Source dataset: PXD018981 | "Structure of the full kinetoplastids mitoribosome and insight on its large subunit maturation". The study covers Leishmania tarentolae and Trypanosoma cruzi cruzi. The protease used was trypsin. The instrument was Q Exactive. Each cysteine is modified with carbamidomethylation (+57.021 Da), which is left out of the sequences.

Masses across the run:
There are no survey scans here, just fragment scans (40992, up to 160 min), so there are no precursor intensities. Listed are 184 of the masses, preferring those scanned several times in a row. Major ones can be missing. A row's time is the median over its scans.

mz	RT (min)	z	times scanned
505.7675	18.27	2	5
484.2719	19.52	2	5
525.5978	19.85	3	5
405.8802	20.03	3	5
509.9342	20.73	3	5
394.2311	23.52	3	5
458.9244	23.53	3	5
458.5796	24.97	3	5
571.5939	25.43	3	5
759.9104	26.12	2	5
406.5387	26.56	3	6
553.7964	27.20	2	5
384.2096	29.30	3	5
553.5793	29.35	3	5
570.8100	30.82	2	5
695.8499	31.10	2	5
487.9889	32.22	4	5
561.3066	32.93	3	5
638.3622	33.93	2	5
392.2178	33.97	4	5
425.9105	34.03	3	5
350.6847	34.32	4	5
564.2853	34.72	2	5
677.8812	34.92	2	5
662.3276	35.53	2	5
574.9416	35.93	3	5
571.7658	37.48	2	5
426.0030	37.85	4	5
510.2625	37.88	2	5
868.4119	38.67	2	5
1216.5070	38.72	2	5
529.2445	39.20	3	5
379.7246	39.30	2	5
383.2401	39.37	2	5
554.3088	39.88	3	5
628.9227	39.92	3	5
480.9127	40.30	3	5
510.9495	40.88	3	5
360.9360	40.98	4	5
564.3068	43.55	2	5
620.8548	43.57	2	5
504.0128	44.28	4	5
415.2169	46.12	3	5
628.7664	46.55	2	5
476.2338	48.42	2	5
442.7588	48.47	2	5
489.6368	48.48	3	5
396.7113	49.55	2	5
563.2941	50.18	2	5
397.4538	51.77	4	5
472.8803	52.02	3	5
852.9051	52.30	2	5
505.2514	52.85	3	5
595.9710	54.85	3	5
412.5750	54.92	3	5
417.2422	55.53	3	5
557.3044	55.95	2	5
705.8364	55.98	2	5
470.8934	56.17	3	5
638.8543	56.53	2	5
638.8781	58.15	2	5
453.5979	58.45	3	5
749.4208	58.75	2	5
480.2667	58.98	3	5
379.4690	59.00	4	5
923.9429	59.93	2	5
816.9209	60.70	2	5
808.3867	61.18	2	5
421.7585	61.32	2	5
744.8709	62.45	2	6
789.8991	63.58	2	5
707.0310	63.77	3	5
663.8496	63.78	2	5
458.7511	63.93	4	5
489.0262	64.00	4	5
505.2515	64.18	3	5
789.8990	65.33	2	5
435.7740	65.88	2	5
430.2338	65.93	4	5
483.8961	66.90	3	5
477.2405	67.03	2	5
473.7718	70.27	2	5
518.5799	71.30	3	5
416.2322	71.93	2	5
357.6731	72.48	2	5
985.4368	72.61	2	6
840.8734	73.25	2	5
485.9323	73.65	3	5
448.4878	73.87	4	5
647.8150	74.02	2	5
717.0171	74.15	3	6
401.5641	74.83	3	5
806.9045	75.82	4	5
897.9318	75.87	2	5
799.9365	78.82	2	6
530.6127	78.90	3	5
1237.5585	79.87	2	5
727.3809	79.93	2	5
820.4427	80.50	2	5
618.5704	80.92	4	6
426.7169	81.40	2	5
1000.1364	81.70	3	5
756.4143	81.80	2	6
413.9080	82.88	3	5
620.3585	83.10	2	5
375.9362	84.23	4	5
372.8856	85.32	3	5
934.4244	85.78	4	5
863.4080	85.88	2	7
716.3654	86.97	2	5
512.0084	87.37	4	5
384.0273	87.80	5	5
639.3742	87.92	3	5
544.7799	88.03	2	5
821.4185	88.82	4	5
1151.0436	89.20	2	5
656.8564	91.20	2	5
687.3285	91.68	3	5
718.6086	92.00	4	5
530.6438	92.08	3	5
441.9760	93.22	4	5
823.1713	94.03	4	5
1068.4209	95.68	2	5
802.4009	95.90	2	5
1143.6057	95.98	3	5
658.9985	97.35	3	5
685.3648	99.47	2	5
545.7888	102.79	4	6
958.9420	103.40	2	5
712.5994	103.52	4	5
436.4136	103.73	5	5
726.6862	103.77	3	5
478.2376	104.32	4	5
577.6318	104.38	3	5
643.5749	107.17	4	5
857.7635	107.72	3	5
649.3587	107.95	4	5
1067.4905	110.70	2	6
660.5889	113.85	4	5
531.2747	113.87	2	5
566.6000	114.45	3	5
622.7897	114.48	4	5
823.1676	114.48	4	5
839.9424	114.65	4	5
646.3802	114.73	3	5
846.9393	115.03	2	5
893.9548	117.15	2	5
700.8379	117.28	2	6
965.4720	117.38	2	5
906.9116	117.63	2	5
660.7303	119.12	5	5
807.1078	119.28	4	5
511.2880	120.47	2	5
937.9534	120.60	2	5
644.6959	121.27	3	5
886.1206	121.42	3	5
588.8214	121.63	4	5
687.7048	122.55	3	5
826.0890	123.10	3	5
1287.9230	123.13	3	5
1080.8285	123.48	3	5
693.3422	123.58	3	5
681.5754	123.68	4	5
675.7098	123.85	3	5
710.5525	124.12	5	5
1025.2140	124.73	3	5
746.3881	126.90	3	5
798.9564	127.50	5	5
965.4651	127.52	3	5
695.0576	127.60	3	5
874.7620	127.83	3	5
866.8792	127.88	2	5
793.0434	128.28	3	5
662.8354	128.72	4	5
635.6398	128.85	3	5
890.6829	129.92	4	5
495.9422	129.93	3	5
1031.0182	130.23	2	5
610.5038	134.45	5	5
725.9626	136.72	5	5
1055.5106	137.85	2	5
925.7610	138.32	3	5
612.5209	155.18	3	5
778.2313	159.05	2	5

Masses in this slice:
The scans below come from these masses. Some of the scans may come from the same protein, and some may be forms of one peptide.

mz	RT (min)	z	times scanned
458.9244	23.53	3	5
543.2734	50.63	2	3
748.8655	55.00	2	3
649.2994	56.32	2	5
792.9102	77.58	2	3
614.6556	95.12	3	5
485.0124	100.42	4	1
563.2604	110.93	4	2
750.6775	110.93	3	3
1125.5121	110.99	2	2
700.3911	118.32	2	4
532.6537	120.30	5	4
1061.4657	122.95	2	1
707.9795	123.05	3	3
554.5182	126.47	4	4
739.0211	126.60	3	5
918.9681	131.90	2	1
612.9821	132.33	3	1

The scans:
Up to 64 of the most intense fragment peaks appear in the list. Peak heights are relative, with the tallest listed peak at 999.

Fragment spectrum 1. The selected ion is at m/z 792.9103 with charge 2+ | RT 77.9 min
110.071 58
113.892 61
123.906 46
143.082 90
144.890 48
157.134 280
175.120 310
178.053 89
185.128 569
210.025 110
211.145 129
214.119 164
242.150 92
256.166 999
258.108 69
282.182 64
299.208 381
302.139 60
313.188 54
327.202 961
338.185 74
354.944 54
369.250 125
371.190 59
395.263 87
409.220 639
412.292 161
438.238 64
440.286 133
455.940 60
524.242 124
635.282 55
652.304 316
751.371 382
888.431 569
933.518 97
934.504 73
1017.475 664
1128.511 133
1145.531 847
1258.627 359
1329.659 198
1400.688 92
Match: LAAAIQEHVQDAYR
Match confidence: very strong
Source protein: 30s ribosomal protein S17-like protein (LtaPh_3538600, A0A640KTH7)
Peak identities:
ion	m/z
imm H	110.071
AA internal	143.082
a(2)	157.134
y(1)	175.120
b(2)	185.128
AAA internal	214.119
IQ internal	242.150
b(3)	256.166
QE internal	258.108
a(4)	299.208
AIQ internal	313.188
b(4)	327.202
y(2)	338.185
IQE internal	371.190
y(3)	409.220
a(5)	412.292
b(5)	440.286
y(4)	524.242
y(5)-17	635.282
y(5)	652.304
y(6)	751.371
y(7)	888.431
b(9)	933.518
y(8)	1017.475
y(9)-17	1128.511
y(9)	1145.531
y(10)	1258.627
y(11)	1329.659
y(12)	1400.688

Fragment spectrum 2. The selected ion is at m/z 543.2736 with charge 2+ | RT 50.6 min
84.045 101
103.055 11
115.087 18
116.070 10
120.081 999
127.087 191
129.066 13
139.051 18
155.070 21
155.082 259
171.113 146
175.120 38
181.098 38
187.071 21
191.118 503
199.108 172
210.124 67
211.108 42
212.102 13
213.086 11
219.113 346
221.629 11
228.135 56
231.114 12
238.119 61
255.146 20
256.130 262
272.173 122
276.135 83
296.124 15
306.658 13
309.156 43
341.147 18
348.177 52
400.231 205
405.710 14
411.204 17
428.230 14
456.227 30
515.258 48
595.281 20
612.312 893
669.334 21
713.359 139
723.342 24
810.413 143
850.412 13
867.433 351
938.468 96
Match: FAGPTPDQPR
Match confidence: very strong
Source protein: 30s ribosomal protein S17-like protein (LtaPh_3538600, A0A640KTH7)
Peak identities:
ion	m/z
imm Q-17	84.045
imm F	120.081
GP-28 internal	127.087
AG internal	129.066
GP internal	155.082
PT-28 internal	171.113
y(1)	175.120
PT-18 internal	181.098
a(2)	191.118
PT internal	199.108
PD internal	213.086
b(2)	219.113
GPT-18 internal	238.119
y(2)-17	255.146
GPT internal	256.130
y(2)	272.173
b(3)	276.135
y(5)^2+	306.658
PDQ internal	341.147
y(6)-18^2+	348.177
y(3)	400.231
y(7)^2+	405.710
b(5)-18	456.227
y(4)	515.258
y(5)-17	595.281
y(5)	612.312
y(6)	713.359
y(7)	810.413
y(8)-17	850.412
y(8)	867.433
y(9)	938.468

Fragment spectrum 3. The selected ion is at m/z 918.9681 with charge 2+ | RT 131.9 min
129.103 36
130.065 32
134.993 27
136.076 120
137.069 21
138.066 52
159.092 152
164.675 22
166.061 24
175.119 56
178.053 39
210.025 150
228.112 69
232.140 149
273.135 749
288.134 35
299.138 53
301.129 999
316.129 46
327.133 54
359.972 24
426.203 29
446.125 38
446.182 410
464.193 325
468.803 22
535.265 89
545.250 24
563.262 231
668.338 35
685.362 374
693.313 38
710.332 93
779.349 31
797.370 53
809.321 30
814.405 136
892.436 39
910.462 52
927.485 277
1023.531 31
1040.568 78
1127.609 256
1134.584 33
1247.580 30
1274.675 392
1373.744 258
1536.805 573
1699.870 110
Match: HYYVFSILEPNIEGR
Match confidence: very strong
Source protein: 30s ribosomal protein S17-like protein (LtaPh_3538600, A0A640KTH7)
Peak identities:
ion	m/z
imm Y	136.076
y(1)	175.119
y(2)	232.140
a(2)	273.135
YY-28 internal	299.138
b(2)	301.129
YY internal	327.133
YYV internal	426.203
b(3)-18	446.182
b(3)	464.193
a(4)	535.265
b(4)-18	545.250
b(4)	563.262
y(6)-17	668.338
y(6)	685.362
b(5)	710.332
b(6)-18	779.349
b(6)	797.370
y(7)	814.405
b(7)-18	892.436
y(8)	927.485
b(8)	1023.531
y(9)	1040.568
y(10)	1127.609
y(11)	1274.675
y(12)	1373.744
y(13)	1536.805
y(14)	1699.870

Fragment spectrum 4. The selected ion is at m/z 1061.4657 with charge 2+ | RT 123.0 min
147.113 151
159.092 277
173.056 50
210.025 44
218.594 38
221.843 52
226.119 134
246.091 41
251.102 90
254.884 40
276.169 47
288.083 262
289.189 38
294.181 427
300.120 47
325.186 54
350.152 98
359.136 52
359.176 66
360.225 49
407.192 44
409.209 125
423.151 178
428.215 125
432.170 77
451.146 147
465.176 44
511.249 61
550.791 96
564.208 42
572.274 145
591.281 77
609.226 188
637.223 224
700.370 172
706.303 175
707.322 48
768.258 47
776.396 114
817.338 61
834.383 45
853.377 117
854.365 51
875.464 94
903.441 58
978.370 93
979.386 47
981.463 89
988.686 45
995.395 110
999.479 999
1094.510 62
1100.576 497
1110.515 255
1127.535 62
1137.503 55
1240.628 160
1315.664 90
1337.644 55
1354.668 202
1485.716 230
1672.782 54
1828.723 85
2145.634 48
Match: GDDYWMNLQPSDKYDFK
Match confidence: very strong
Source protein: 30s ribosomal protein S17-like protein (LtaPh_3538600, A0A640KTH7)
Peak identities:
ion	m/z
y(1)	147.113
imm W	159.092
b(2)	173.056
QP internal	226.119
MN internal	246.091
y(2)-18	276.169
b(3)	288.083
y(2)	294.181
PSD internal	300.120
YW internal	350.152
MNL internal	359.176
DKY internal	407.192
y(3)	409.209
a(4)	423.151
PSDK internal	428.215
WMN internal	432.170
b(4)	451.146
DYW internal	465.176
y(4)	572.274
PSDKY internal	591.281
a(5)	609.226
b(5)	637.223
y(5)	700.370
PSDKYD internal	706.303
b(6)	768.258
b(8)-17	978.370
y(8)-18	981.463
b(8)	995.395
y(8)	999.479
y(9)-17	1110.515
y(9)	1127.535
y(10)	1240.628
y(11)-17	1337.644
y(11)	1354.668
y(12)	1485.716
b(15)	1828.723

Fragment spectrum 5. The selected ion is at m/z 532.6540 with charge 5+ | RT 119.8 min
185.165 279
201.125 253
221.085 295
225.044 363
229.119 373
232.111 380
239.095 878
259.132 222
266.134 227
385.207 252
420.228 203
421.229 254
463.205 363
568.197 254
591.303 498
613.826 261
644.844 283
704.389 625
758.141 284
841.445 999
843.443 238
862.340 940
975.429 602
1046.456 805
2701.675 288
Match: FFAHDEDLACVEGDLVHIKQCR
Match confidence: strong
Source protein: 30s ribosomal protein S17-like protein (LtaPh_3538600, A0A640KTH7)
Peak identities:
ion	m/z
DL-28 internal	201.125
DL internal	229.119
y(3)^2+	232.111
GDLV internal	385.207
y(6)^2+	421.229
y(3)	463.205
y(4)	591.303
y(5)	704.389
y(6)	841.445
b(7)	862.340
b(8)	975.429
b(9)	1046.456

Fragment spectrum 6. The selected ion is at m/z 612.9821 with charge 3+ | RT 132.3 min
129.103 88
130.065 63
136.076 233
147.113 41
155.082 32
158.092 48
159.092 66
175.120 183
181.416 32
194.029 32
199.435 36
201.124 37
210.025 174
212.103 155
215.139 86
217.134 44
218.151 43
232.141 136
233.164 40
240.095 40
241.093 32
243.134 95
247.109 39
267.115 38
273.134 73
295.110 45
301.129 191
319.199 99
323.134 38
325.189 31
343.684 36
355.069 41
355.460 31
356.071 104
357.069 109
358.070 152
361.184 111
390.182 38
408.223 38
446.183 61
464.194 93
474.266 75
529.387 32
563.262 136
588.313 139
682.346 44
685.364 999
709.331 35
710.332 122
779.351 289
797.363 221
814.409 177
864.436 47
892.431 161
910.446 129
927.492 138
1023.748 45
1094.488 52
The same neutral mass as scan 3, in a different charge state and at about the same time. The peaks in common include that scan's b(4), b(5), b(6), y(1), y(2), y(6), y(7) and y(8).
Match: HYYVFSILEPNIEGR
Match confidence: very strong
Source protein: 30s ribosomal protein S17-like protein (LtaPh_3538600, A0A640KTH7)
Peak identities:
ion	m/z
imm Y	136.076
y(1)-17	158.092
y(1)	175.120
SI internal	201.124
PN internal	212.103
LE-28 internal	215.139
y(2)	232.141
LE internal	243.134
a(2)	273.134
b(2)	301.129
PNI internal	325.189
y(3)	361.184
b(6)-18^2+	390.182
b(3)-18	446.183
b(3)	464.194
y(4)	474.266
b(4)	563.262
y(5)	588.313
y(6)	685.364
b(5)	710.332
b(6)-18	779.351
b(6)	797.363
y(7)	814.409
b(7)-18	892.431
b(7)	910.446
y(8)	927.492

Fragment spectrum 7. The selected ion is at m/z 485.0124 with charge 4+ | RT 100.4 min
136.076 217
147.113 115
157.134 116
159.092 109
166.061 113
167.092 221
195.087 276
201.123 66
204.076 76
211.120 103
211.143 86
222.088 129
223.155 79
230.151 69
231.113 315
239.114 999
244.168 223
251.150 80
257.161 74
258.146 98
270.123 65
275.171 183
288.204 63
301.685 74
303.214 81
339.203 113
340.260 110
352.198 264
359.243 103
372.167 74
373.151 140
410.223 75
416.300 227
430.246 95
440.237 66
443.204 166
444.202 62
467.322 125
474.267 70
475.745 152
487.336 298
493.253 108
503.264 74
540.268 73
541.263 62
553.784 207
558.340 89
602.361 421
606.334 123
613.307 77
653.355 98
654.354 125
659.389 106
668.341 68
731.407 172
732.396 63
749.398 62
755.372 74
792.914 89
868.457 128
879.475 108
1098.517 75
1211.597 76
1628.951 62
Match: THLSGPLRDEVEDALRK picked at isotope +1
Match confidence: strong
Source protein: Pentacotripeptide-repeat region of PRORP domain-containing protein (LtaPh_2904451, A0A640KL19)
Peak identities:
ion	m/z
y(1)	147.113
a(2)	211.120
b(2)	239.114
y(4)^2+	244.168
LSG internal	258.146
y(5)^2+	301.685
y(2)	303.214
b(3)	352.198
y(3)	416.300
y(4)	487.336
b(10)^2+	553.784
y(5)	602.361
y(6)	731.407
y(13)^2+	749.398
y(14)^2+	792.914
Likely also present: QFNALGYTKWPK/3 at m/z 484.93, with y(3) 430.246, y(4) 558.340, y(5) 659.389, y(7) 879.475

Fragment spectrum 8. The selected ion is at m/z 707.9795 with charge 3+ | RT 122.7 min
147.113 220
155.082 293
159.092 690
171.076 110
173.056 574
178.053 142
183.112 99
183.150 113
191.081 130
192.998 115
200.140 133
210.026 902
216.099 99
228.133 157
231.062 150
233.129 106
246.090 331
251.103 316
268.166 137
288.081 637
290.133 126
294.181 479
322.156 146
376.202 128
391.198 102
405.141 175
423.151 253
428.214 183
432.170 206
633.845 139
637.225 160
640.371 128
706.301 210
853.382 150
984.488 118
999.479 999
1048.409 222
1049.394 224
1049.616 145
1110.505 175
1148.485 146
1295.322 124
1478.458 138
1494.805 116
The same neutral mass as scan 4, at another charge and at about the same time. Recurring here: that scan's b(2), b(3), b(5), y(1), y(2) and y(8).
Match: GDDYWMNLQPSDKYDFK
Match confidence: strong
Source protein: 30s ribosomal protein S17-like protein (LtaPh_3538600, A0A640KTH7)
Peak identities:
ion	m/z
y(1)	147.113
imm W	159.092
b(2)	173.056
b(3)	288.081
y(2)	294.181
y(3)-18	391.198
PSDK internal	428.214
WMN internal	432.170
b(5)	637.225
PSDKYD internal	706.301
y(8)	999.479
y(9)-17	1110.505

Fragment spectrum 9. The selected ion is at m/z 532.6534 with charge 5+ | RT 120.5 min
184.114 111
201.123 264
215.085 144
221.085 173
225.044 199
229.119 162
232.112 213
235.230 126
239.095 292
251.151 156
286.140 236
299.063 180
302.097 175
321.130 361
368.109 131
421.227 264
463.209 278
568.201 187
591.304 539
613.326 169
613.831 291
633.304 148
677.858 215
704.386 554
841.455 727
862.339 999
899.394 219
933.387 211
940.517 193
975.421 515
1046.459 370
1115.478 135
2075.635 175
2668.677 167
Same precursor as scan 5. Recurring here: that scan's b(8), b(9), y(3), y(3)^2+, y(4), y(5), y(6) and y(6)^2+.
Match: FFAHDEDLACVEGDLVHIKQCR
Match confidence: strong
Source protein: 30s ribosomal protein S17-like protein (LtaPh_3538600, A0A640KTH7)
Peak identities:
ion	m/z
DL-28 internal	201.123
DL internal	229.119
y(3)^2+	232.112
HI internal	251.151
VEG internal	286.140
EGD internal	302.097
y(6)^2+	421.227
y(3)	463.209
y(4)	591.304
y(10)^2+	613.326
y(11)^2+	677.858
y(5)	704.386
y(6)	841.455
b(7)	862.339
y(7)	940.517
b(8)	975.421
b(9)	1046.459

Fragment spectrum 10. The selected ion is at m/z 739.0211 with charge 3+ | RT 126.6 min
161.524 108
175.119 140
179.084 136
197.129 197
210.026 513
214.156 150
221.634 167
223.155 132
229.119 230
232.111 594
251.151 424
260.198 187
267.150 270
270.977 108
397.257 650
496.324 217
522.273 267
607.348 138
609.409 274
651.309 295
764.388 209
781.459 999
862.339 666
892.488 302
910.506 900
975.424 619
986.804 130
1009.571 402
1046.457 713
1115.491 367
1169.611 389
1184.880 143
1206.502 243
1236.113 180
Relative to scan 9, the neutral mass is about 444.19 Da lighter. Recurring here: that scan's b(7), b(8) and b(9). Shifted by that mass: scan 9's y(5) to 260.198 (y(2) here), y(6) to 397.257 (y(3) here), y(7) to 496.324 (y(4) here).
Match: FFAHDEDLACVEGDLVHIK
Match confidence: very strong
Source protein: 30s ribosomal protein S17-like protein (LtaPh_3538600, A0A640KTH7)
Peak identities:
ion	m/z
HI-28 internal	223.155
DL internal	229.119
HI internal	251.151
y(2)	260.198
a(2)	267.150
y(3)	397.257
y(4)	496.324
y(5)	609.409
y(7)	781.459
b(7)	862.339
y(8)-18	892.488
y(8)	910.506
b(8)	975.424
y(9)	1009.571
b(9)	1046.457
y(10)	1169.611
b(10)	1206.502

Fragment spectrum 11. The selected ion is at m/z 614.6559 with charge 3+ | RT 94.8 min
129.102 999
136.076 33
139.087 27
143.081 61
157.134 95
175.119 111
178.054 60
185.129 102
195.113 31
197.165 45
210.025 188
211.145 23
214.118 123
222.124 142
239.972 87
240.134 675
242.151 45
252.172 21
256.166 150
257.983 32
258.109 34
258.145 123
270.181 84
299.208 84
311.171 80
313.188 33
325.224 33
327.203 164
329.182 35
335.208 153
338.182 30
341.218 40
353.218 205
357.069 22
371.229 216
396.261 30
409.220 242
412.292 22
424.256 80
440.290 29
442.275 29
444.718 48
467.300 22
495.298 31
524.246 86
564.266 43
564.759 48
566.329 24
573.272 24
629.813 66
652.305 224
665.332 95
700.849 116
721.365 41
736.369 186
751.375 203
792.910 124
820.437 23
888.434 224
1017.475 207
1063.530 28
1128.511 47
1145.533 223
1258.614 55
Relative to scan 1, the neutral mass is about 257.14 Da heavier. The peaks in common include scan 1's y(3), y(4), y(5), y(6), y(7), y(8), y(9) and y(10).
Match: EKLAAAIQEHVQDAYR
Match confidence: very strong
Source protein: 30s ribosomal protein S17-like protein (LtaPh_3538600, A0A640KTH7)
Peak identities:
ion	m/z
imm Y	136.076
AA internal	143.081
LA-28 internal	157.134
y(1)	175.119
LA internal	185.129
AAA internal	214.118
b(2)-18	240.134
IQ internal	242.151
LAA internal	256.166
QE internal	258.109
b(2)	258.145
AIQ internal	313.188
LAAA internal	327.203
y(2)	338.182
b(3)-18	353.218
b(3)	371.229
y(3)	409.220
b(4)-18	424.256
y(7)^2+	444.718
b(5)-18	495.298
y(4)	524.246
y(9)-18^2+	564.266
y(9)-17^2+	564.759
b(6)-18	566.329
y(9)^2+	573.272
y(10)^2+	629.813
y(5)	652.305
y(11)^2+	665.332
y(12)^2+	700.849
y(13)^2+	736.369
y(6)	751.375
y(14)^2+	792.910
y(7)	888.434
y(8)	1017.475
y(9)-17	1128.511
y(9)	1145.533
y(10)	1258.614

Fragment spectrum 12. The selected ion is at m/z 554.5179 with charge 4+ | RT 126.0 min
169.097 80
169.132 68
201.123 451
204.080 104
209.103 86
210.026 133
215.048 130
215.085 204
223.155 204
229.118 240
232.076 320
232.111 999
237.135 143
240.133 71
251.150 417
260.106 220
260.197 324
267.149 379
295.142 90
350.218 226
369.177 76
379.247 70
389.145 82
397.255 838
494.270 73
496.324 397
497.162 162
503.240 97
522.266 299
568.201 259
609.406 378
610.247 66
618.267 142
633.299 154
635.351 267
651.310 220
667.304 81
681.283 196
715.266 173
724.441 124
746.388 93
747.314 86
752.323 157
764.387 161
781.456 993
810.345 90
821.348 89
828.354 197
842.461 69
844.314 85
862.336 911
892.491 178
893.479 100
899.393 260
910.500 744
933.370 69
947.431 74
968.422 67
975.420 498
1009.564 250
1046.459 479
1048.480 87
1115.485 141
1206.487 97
The same neutral mass as scan 10, in a different charge state. Recurring here: that scan's b(10), y(2), y(3), y(4), y(5), y(7), y(8) and y(9).
Match: FFAHDEDLACVEGDLVHIK
Match confidence: very strong
Source protein: 30s ribosomal protein S17-like protein (LtaPh_3538600, A0A640KTH7)
Peak identities:
ion	m/z
DL-28 internal	201.123
AC-28 internal	204.080
AH internal	209.103
HI-28 internal	223.155
DL internal	229.118
AC internal	232.076
CV-28 internal	232.111
VH internal	237.135
HI internal	251.150
CV internal	260.106
y(2)	260.197
a(2)	267.149
b(2)	295.142
LVH internal	350.218
y(3)-18	379.247
CVE internal	389.145
y(3)	397.255
y(4)	496.324
HDED internal	497.162
b(4)	503.240
y(5)	609.406
b(5)	618.267
y(6)	724.441
b(6)	747.314
y(7)	781.456
b(7)	862.336
y(8)-18	892.491
y(8)-17	893.479
y(8)	910.500
b(8)	975.420
y(9)	1009.564
b(9)	1046.459
b(10)	1206.487

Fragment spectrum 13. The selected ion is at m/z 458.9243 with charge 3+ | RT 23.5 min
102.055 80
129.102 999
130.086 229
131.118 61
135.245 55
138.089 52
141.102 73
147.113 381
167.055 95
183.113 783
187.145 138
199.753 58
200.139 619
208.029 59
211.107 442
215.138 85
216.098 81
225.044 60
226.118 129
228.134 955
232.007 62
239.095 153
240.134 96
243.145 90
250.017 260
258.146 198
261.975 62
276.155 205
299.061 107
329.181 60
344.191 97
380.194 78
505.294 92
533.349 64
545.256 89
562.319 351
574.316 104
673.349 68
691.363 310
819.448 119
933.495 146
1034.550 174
Match: LNLTNKEGTKEK
Match confidence: very strong
Source protein: 30s ribosomal protein S17-like protein (LtaPh_3538600, A0A640KTH7)
Peak identities:
ion	m/z
imm E	102.055
y(1)-18	129.102
y(1)-17	130.086
y(1)	147.113
LT-28 internal	187.145
a(2)	200.139
b(2)-17	211.107
LT internal	215.138
TN internal	216.098
b(2)	228.134
NK internal	243.145
y(2)-18	258.146
y(2)	276.155
NLT internal	329.181
TNK internal	344.191
y(4)	505.294
y(5)	562.319
y(10)^2+	574.316
y(6)-18	673.349
y(6)	691.363
y(7)	819.448
y(8)	933.495
y(9)	1034.550

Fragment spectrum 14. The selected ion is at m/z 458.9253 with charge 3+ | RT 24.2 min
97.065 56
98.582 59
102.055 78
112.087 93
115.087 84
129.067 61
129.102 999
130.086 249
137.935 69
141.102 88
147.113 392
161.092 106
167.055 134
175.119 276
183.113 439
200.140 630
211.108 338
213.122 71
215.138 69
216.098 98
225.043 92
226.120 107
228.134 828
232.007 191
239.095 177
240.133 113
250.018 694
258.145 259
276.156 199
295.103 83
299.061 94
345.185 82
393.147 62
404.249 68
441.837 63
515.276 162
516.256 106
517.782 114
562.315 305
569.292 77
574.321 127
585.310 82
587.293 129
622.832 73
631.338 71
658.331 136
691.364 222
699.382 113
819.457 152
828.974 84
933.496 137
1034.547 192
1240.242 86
The same precursor as scan 13. Recurring here: that scan's y(1), y(2), y(5), y(6), y(7), y(8), y(9) and y(10)^2+.
Match: LNLTNKEGTKEK
Match confidence: very strong
Source protein: 30s ribosomal protein S17-like protein (LtaPh_3538600, A0A640KTH7)
Peak identities:
ion	m/z
imm E	102.055
y(1)-18	129.102
y(1)-17	130.086
y(1)	147.113
a(2)	200.140
b(2)-17	211.108
LT internal	215.138
TN internal	216.098
b(2)	228.134
y(2)-18	258.145
y(2)	276.156
y(3)	404.249
y(9)^2+	517.782
y(5)	562.315
y(10)^2+	574.321
y(11)-17^2+	622.832
y(11)^2+	631.338
y(6)	691.364
y(7)	819.457
y(8)	933.496
y(9)	1034.547

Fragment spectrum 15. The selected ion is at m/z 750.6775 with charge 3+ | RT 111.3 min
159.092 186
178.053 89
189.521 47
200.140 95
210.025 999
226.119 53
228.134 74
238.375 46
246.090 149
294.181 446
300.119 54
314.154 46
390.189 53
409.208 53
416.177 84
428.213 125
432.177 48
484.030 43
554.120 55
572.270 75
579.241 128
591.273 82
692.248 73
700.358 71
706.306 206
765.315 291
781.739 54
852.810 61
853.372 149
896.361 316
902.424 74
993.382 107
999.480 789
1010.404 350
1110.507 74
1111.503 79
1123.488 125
Compared with scan 4, this peptide measures about 128.09 Da heavier. Recurring here: that scan's y(2), y(3), y(4) and y(8). Shifted by that mass: that scan's b(3) to 416.177 (b(4) here), b(4) to 579.241 (b(5) here), b(5) to 765.315 (b(6) here), b(6) to 896.361 (b(7) here), b(8) to 1123.488 (b(9) here).
Match: KGDDYWMNLQPSDKYDFK
Match confidence: very strong
Source protein: 30s ribosomal protein S17-like protein (LtaPh_3538600, A0A640KTH7)
Peak identities:
ion	m/z
imm W	159.092
NL-28 internal	200.140
QP internal	226.119
NL internal	228.134
MN internal	246.090
y(2)	294.181
PSD internal	300.119
y(3)	409.208
b(4)	416.177
PSDK internal	428.213
y(4)	572.270
b(5)	579.241
PSDKY internal	591.273
PSDKYD internal	706.306
b(6)	765.315
b(7)	896.361
y(7)	902.424
b(8)-17	993.382
y(8)	999.480
b(8)	1010.404
y(9)-17	1110.507
y(9)-17 13C	1111.503
b(9)	1123.488

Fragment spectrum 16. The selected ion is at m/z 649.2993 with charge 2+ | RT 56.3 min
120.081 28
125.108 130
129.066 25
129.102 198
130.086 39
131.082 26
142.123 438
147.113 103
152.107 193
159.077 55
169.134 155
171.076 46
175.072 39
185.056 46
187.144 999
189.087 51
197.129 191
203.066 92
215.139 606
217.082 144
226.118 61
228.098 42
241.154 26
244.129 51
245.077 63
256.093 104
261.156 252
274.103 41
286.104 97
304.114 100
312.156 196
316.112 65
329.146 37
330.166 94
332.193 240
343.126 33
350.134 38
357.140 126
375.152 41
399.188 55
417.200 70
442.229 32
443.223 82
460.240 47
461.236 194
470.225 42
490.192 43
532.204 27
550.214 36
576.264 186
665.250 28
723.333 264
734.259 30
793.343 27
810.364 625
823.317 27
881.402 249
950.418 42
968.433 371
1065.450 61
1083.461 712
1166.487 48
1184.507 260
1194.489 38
Match: LTDSASFDEANK
Match confidence: very strong
Source protein: 30s ribosomal protein S17-like protein (LtaPh_3538600, A0A640KTH7)
Peak identities:
ion	m/z
imm F	120.081
y(1)-18	129.102
y(1)-17	130.086
SA-28 internal	131.082
y(1)	147.113
SA internal	159.077
DS-28 internal	175.072
DS-18 internal	185.056
a(2)	187.144
TD-28 internal	189.087
b(2)-18	197.129
DS internal	203.066
b(2)	215.139
TD internal	217.082
y(2)-17	244.129
DE internal	245.077
DSA-18 internal	256.093
y(2)	261.156
DSA internal	274.103
TDS-18 internal	286.104
TDS internal	304.114
b(3)-18	312.156
DEA internal	316.112
b(3)	330.166
y(3)	332.193
SFD internal	350.134
TDSA internal	375.152
b(4)-18	399.188
b(4)	417.200
y(4)-18	443.223
y(4)	461.236
b(5)-18	470.225
y(5)	576.264
y(6)	723.333
y(7)-17	793.343
y(7)	810.364
y(8)	881.402
y(9)-18	950.418
y(9)	968.433
y(10)-18	1065.450
y(10)	1083.461
y(11)	1184.507

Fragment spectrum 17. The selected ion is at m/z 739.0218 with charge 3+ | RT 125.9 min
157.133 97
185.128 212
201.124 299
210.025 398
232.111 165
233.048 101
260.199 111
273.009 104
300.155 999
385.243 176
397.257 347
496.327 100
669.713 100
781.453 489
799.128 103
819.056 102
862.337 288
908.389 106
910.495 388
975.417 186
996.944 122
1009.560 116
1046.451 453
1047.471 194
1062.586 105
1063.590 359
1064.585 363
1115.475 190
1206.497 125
Same neutral mass as scan 12, in a different charge state and at about the same time. The peaks in common include that scan's b(9), b(10), y(2), y(3), y(4), y(7), y(8) and y(9).
Match: FFAHDEDLACVEGDLVHIK
Match confidence: very strong
Source protein: 30s ribosomal protein S17-like protein (LtaPh_3538600, A0A640KTH7)
Peak identities:
ion	m/z
y(2)	260.199
DLA internal	300.155
y(3)	397.257
y(4)	496.327
y(7)	781.453
b(7)	862.337
y(8)	910.495
b(8)	975.417
y(9)	1009.560
b(9)	1046.451
b(10)	1206.497

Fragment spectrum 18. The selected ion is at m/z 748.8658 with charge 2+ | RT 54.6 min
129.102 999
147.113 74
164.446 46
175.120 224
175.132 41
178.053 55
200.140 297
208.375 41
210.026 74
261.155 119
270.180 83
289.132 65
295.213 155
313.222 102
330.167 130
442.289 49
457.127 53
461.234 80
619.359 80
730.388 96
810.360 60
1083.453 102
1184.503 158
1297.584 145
Against scan 16, the neutral mass is about 199.13 Da heavier. The peaks in common include that scan's y(1), y(2), y(4), y(7), y(10) and y(11).
Match: AKLTDSASFDEANK
Match confidence: very strong
Source protein: 30s ribosomal protein S17-like protein (LtaPh_3538600, A0A640KTH7)
Peak identities:
ion	m/z
y(1)-18	129.102
y(1)	147.113
b(2)	200.140
y(2)	261.155
b(3)-18	295.213
b(3)	313.222
LTD internal	330.167
y(4)	461.234
y(7)	810.360
y(10)	1083.453
y(11)	1184.503
y(12)	1297.584

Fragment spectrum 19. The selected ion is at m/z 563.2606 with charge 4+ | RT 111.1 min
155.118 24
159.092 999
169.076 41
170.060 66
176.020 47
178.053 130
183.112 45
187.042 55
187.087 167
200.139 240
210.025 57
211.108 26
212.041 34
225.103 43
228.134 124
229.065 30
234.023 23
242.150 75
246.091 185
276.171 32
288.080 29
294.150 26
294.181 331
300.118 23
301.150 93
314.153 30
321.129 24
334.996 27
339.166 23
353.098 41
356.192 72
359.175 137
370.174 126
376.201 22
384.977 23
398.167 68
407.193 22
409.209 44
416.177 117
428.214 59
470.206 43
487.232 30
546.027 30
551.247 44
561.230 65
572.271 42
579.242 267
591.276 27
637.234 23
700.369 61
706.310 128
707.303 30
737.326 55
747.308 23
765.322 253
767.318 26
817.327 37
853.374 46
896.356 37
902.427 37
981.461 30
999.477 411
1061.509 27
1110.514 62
The same neutral mass as scan 15, in a different charge state and at about the same time. The peaks in common include scan 15's b(5), b(6), b(7), y(2), y(3), y(4), y(7) and y(8).
Match: KGDDYWMNLQPSDKYDFK
Match confidence: very strong
Source protein: 30s ribosomal protein S17-like protein (LtaPh_3538600, A0A640KTH7)
Peak identities:
ion	m/z
imm W	159.092
NL-28 internal	200.139
NL internal	228.134
LQ internal	242.150
MN internal	246.091
y(2)-18	276.171
GDD internal	288.080
y(2)	294.181
PSD internal	300.118
b(3)	301.150
NLQ internal	356.192
MNL internal	359.175
b(4)-18	398.167
DKY internal	407.193
y(3)	409.209
b(4)	416.177
PSDK internal	428.214
MNLQ internal	487.232
a(5)	551.247
b(5)-18	561.230
y(4)	572.271
b(5)	579.242
PSDKY internal	591.276
y(5)	700.369
PSDKYD internal	706.310
a(6)	737.326
b(6)-18	747.308
b(6)	765.322
b(13)-17^2+	767.318
b(7)	896.356
y(7)	902.427
y(8)-18	981.461
y(8)	999.477
y(9)-17	1110.514

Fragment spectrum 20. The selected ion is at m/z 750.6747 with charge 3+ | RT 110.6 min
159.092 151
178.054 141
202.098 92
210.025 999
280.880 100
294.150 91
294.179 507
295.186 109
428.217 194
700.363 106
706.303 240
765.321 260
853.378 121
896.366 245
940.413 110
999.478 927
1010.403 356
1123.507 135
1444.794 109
Same precursor as scan 15. Shared peaks include scan 15's b(6), b(7), b(8), b(9), y(2) and y(8).
Match: KGDDYWMNLQPSDKYDFK
Match confidence: strong
Source protein: 30s ribosomal protein S17-like protein (LtaPh_3538600, A0A640KTH7)
Peak identities:
ion	m/z
imm W	159.092
y(2)	294.179
PSDK internal	428.217
y(5)	700.363
PSDKYD internal	706.303
b(6)	765.321
b(7)	896.366
y(8)	999.478
b(8)	1010.403
b(9)	1123.507

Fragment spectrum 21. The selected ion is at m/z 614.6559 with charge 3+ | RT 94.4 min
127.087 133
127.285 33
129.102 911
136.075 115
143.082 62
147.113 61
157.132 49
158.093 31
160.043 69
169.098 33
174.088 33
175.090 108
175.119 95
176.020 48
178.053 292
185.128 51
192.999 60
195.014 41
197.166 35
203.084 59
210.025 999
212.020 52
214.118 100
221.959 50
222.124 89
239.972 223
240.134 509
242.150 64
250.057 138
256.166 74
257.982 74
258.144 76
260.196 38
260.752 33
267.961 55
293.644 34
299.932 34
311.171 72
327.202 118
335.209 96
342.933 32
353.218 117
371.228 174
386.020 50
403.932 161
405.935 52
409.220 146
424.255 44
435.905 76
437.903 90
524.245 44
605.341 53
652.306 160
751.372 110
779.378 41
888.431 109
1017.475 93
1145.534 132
The same precursor as scan 11 and at about the same time. Shared peaks include that scan's y(1), y(3), y(4), y(5), y(6), y(7), y(8) and y(9).
Match: EKLAAAIQEHVQDAYR
Match confidence: very strong
Source protein: 30s ribosomal protein S17-like protein (LtaPh_3538600, A0A640KTH7)
Peak identities:
ion	m/z
imm Y	136.075
y(1)-17	158.093
y(1)	175.119
AAA internal	214.118
b(2)-18	240.134
LAA internal	256.166
b(2)	258.144
LAAA internal	327.202
b(3)-18	353.218
b(3)	371.228
y(3)	409.220
b(4)-18	424.255
y(4)	524.245
y(5)	652.306
y(6)	751.372
y(7)	888.431
y(8)	1017.475
y(9)	1145.534

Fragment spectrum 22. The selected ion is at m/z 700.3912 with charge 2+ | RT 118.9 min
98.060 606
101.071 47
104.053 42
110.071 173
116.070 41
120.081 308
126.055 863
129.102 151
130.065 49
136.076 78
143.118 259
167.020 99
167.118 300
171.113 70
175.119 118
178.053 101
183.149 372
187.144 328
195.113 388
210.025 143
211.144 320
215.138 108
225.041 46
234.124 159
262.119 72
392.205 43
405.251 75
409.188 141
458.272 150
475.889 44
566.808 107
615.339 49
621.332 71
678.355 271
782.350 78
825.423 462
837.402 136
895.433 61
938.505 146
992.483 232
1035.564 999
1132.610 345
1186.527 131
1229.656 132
Match: AVPPPLFGYPVSR
Match confidence: very strong
Source protein: 30s ribosomal protein S17-like protein (LtaPh_3538600, A0A640KTH7)
Peak identities:
ion	m/z
imm F	120.081
imm Y	136.076
a(2)	143.118
b(2)	171.113
y(1)	175.119
PPPL internal	405.251
y(4)	458.272
y(10)^2+	566.808
y(11)^2+	615.339
y(5)	621.332
y(6)	678.355
y(7)	825.423
y(8)	938.505
y(9)	1035.564
y(10)	1132.610
y(11)	1229.656

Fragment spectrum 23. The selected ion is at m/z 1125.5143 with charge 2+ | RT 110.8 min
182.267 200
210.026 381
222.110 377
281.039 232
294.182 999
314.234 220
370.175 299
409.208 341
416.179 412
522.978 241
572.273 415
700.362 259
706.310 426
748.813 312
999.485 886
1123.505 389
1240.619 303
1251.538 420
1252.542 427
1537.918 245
The same neutral mass as scan 19, at another charge and at about the same time. The peaks in common include that scan's b(4), y(2), y(3), y(4), y(5) and y(8).
Match: KGDDYWMNLQPSDKYDFK
Match confidence: strong
Source protein: 30s ribosomal protein S17-like protein (LtaPh_3538600, A0A640KTH7)
Peak identities:
ion	m/z
y(2)	294.182
y(3)	409.208
b(4)	416.179
y(4)	572.273
y(5)	700.362
PSDKYD internal	706.310
y(8)	999.485
b(9)	1123.505
y(10)	1240.619
b(10)	1251.538
b(10) 13C	1252.542

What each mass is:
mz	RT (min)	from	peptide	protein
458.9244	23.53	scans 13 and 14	LNLTNKEGTKEK	30s ribosomal protein S17-like protein (A0A640KTH7)
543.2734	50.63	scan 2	FAGPTPDQPR	30s ribosomal protein S17-like protein (A0A640KTH7)
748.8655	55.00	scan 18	AKLTDSASFDEANK	30s ribosomal protein S17-like protein (A0A640KTH7)
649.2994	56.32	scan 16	LTDSASFDEANK	30s ribosomal protein S17-like protein (A0A640KTH7)
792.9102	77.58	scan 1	LAAAIQEHVQDAYR	30s ribosomal protein S17-like protein (A0A640KTH7)
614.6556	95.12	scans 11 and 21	EKLAAAIQEHVQDAYR	30s ribosomal protein S17-like protein (A0A640KTH7)
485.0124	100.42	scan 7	THLSGPLRDEVEDALRK picked at isotope +1	Pentacotripeptide-repeat region of PRORP domain-containing protein (A0A640KL19)
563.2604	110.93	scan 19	KGDDYWMNLQPSDKYDFK	30s ribosomal protein S17-like protein (A0A640KTH7)
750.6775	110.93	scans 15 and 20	KGDDYWMNLQPSDKYDFK	30s ribosomal protein S17-like protein (A0A640KTH7)
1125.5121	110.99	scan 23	KGDDYWMNLQPSDKYDFK	30s ribosomal protein S17-like protein (A0A640KTH7)
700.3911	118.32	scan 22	AVPPPLFGYPVSR	30s ribosomal protein S17-like protein (A0A640KTH7)
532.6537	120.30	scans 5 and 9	FFAHDEDLACVEGDLVHIKQCR	30s ribosomal protein S17-like protein (A0A640KTH7)
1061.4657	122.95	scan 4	GDDYWMNLQPSDKYDFK	30s ribosomal protein S17-like protein (A0A640KTH7)
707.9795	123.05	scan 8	GDDYWMNLQPSDKYDFK	30s ribosomal protein S17-like protein (A0A640KTH7)
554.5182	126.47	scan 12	FFAHDEDLACVEGDLVHIK	30s ribosomal protein S17-like protein (A0A640KTH7)
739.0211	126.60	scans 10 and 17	FFAHDEDLACVEGDLVHIK	30s ribosomal protein S17-like protein (A0A640KTH7)
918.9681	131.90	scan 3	HYYVFSILEPNIEGR	30s ribosomal protein S17-like protein (A0A640KTH7)
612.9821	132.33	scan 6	HYYVFSILEPNIEGR	30s ribosomal protein S17-like protein (A0A640KTH7)

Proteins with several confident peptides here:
- Scans 1, 2, 3, 4, 5, 6, 8, 9, 10, 11, 12, 13, 14, 15, 16, 17, 18, 19, 20, 21, 22 and 23: 12 peptides of 30s ribosomal protein S17-like protein (LtaPh_3538600, A0A640KTH7). These scans cover residues 130-151, 158-172, 181-193, 198-247 and 289-306 of its 312 residues.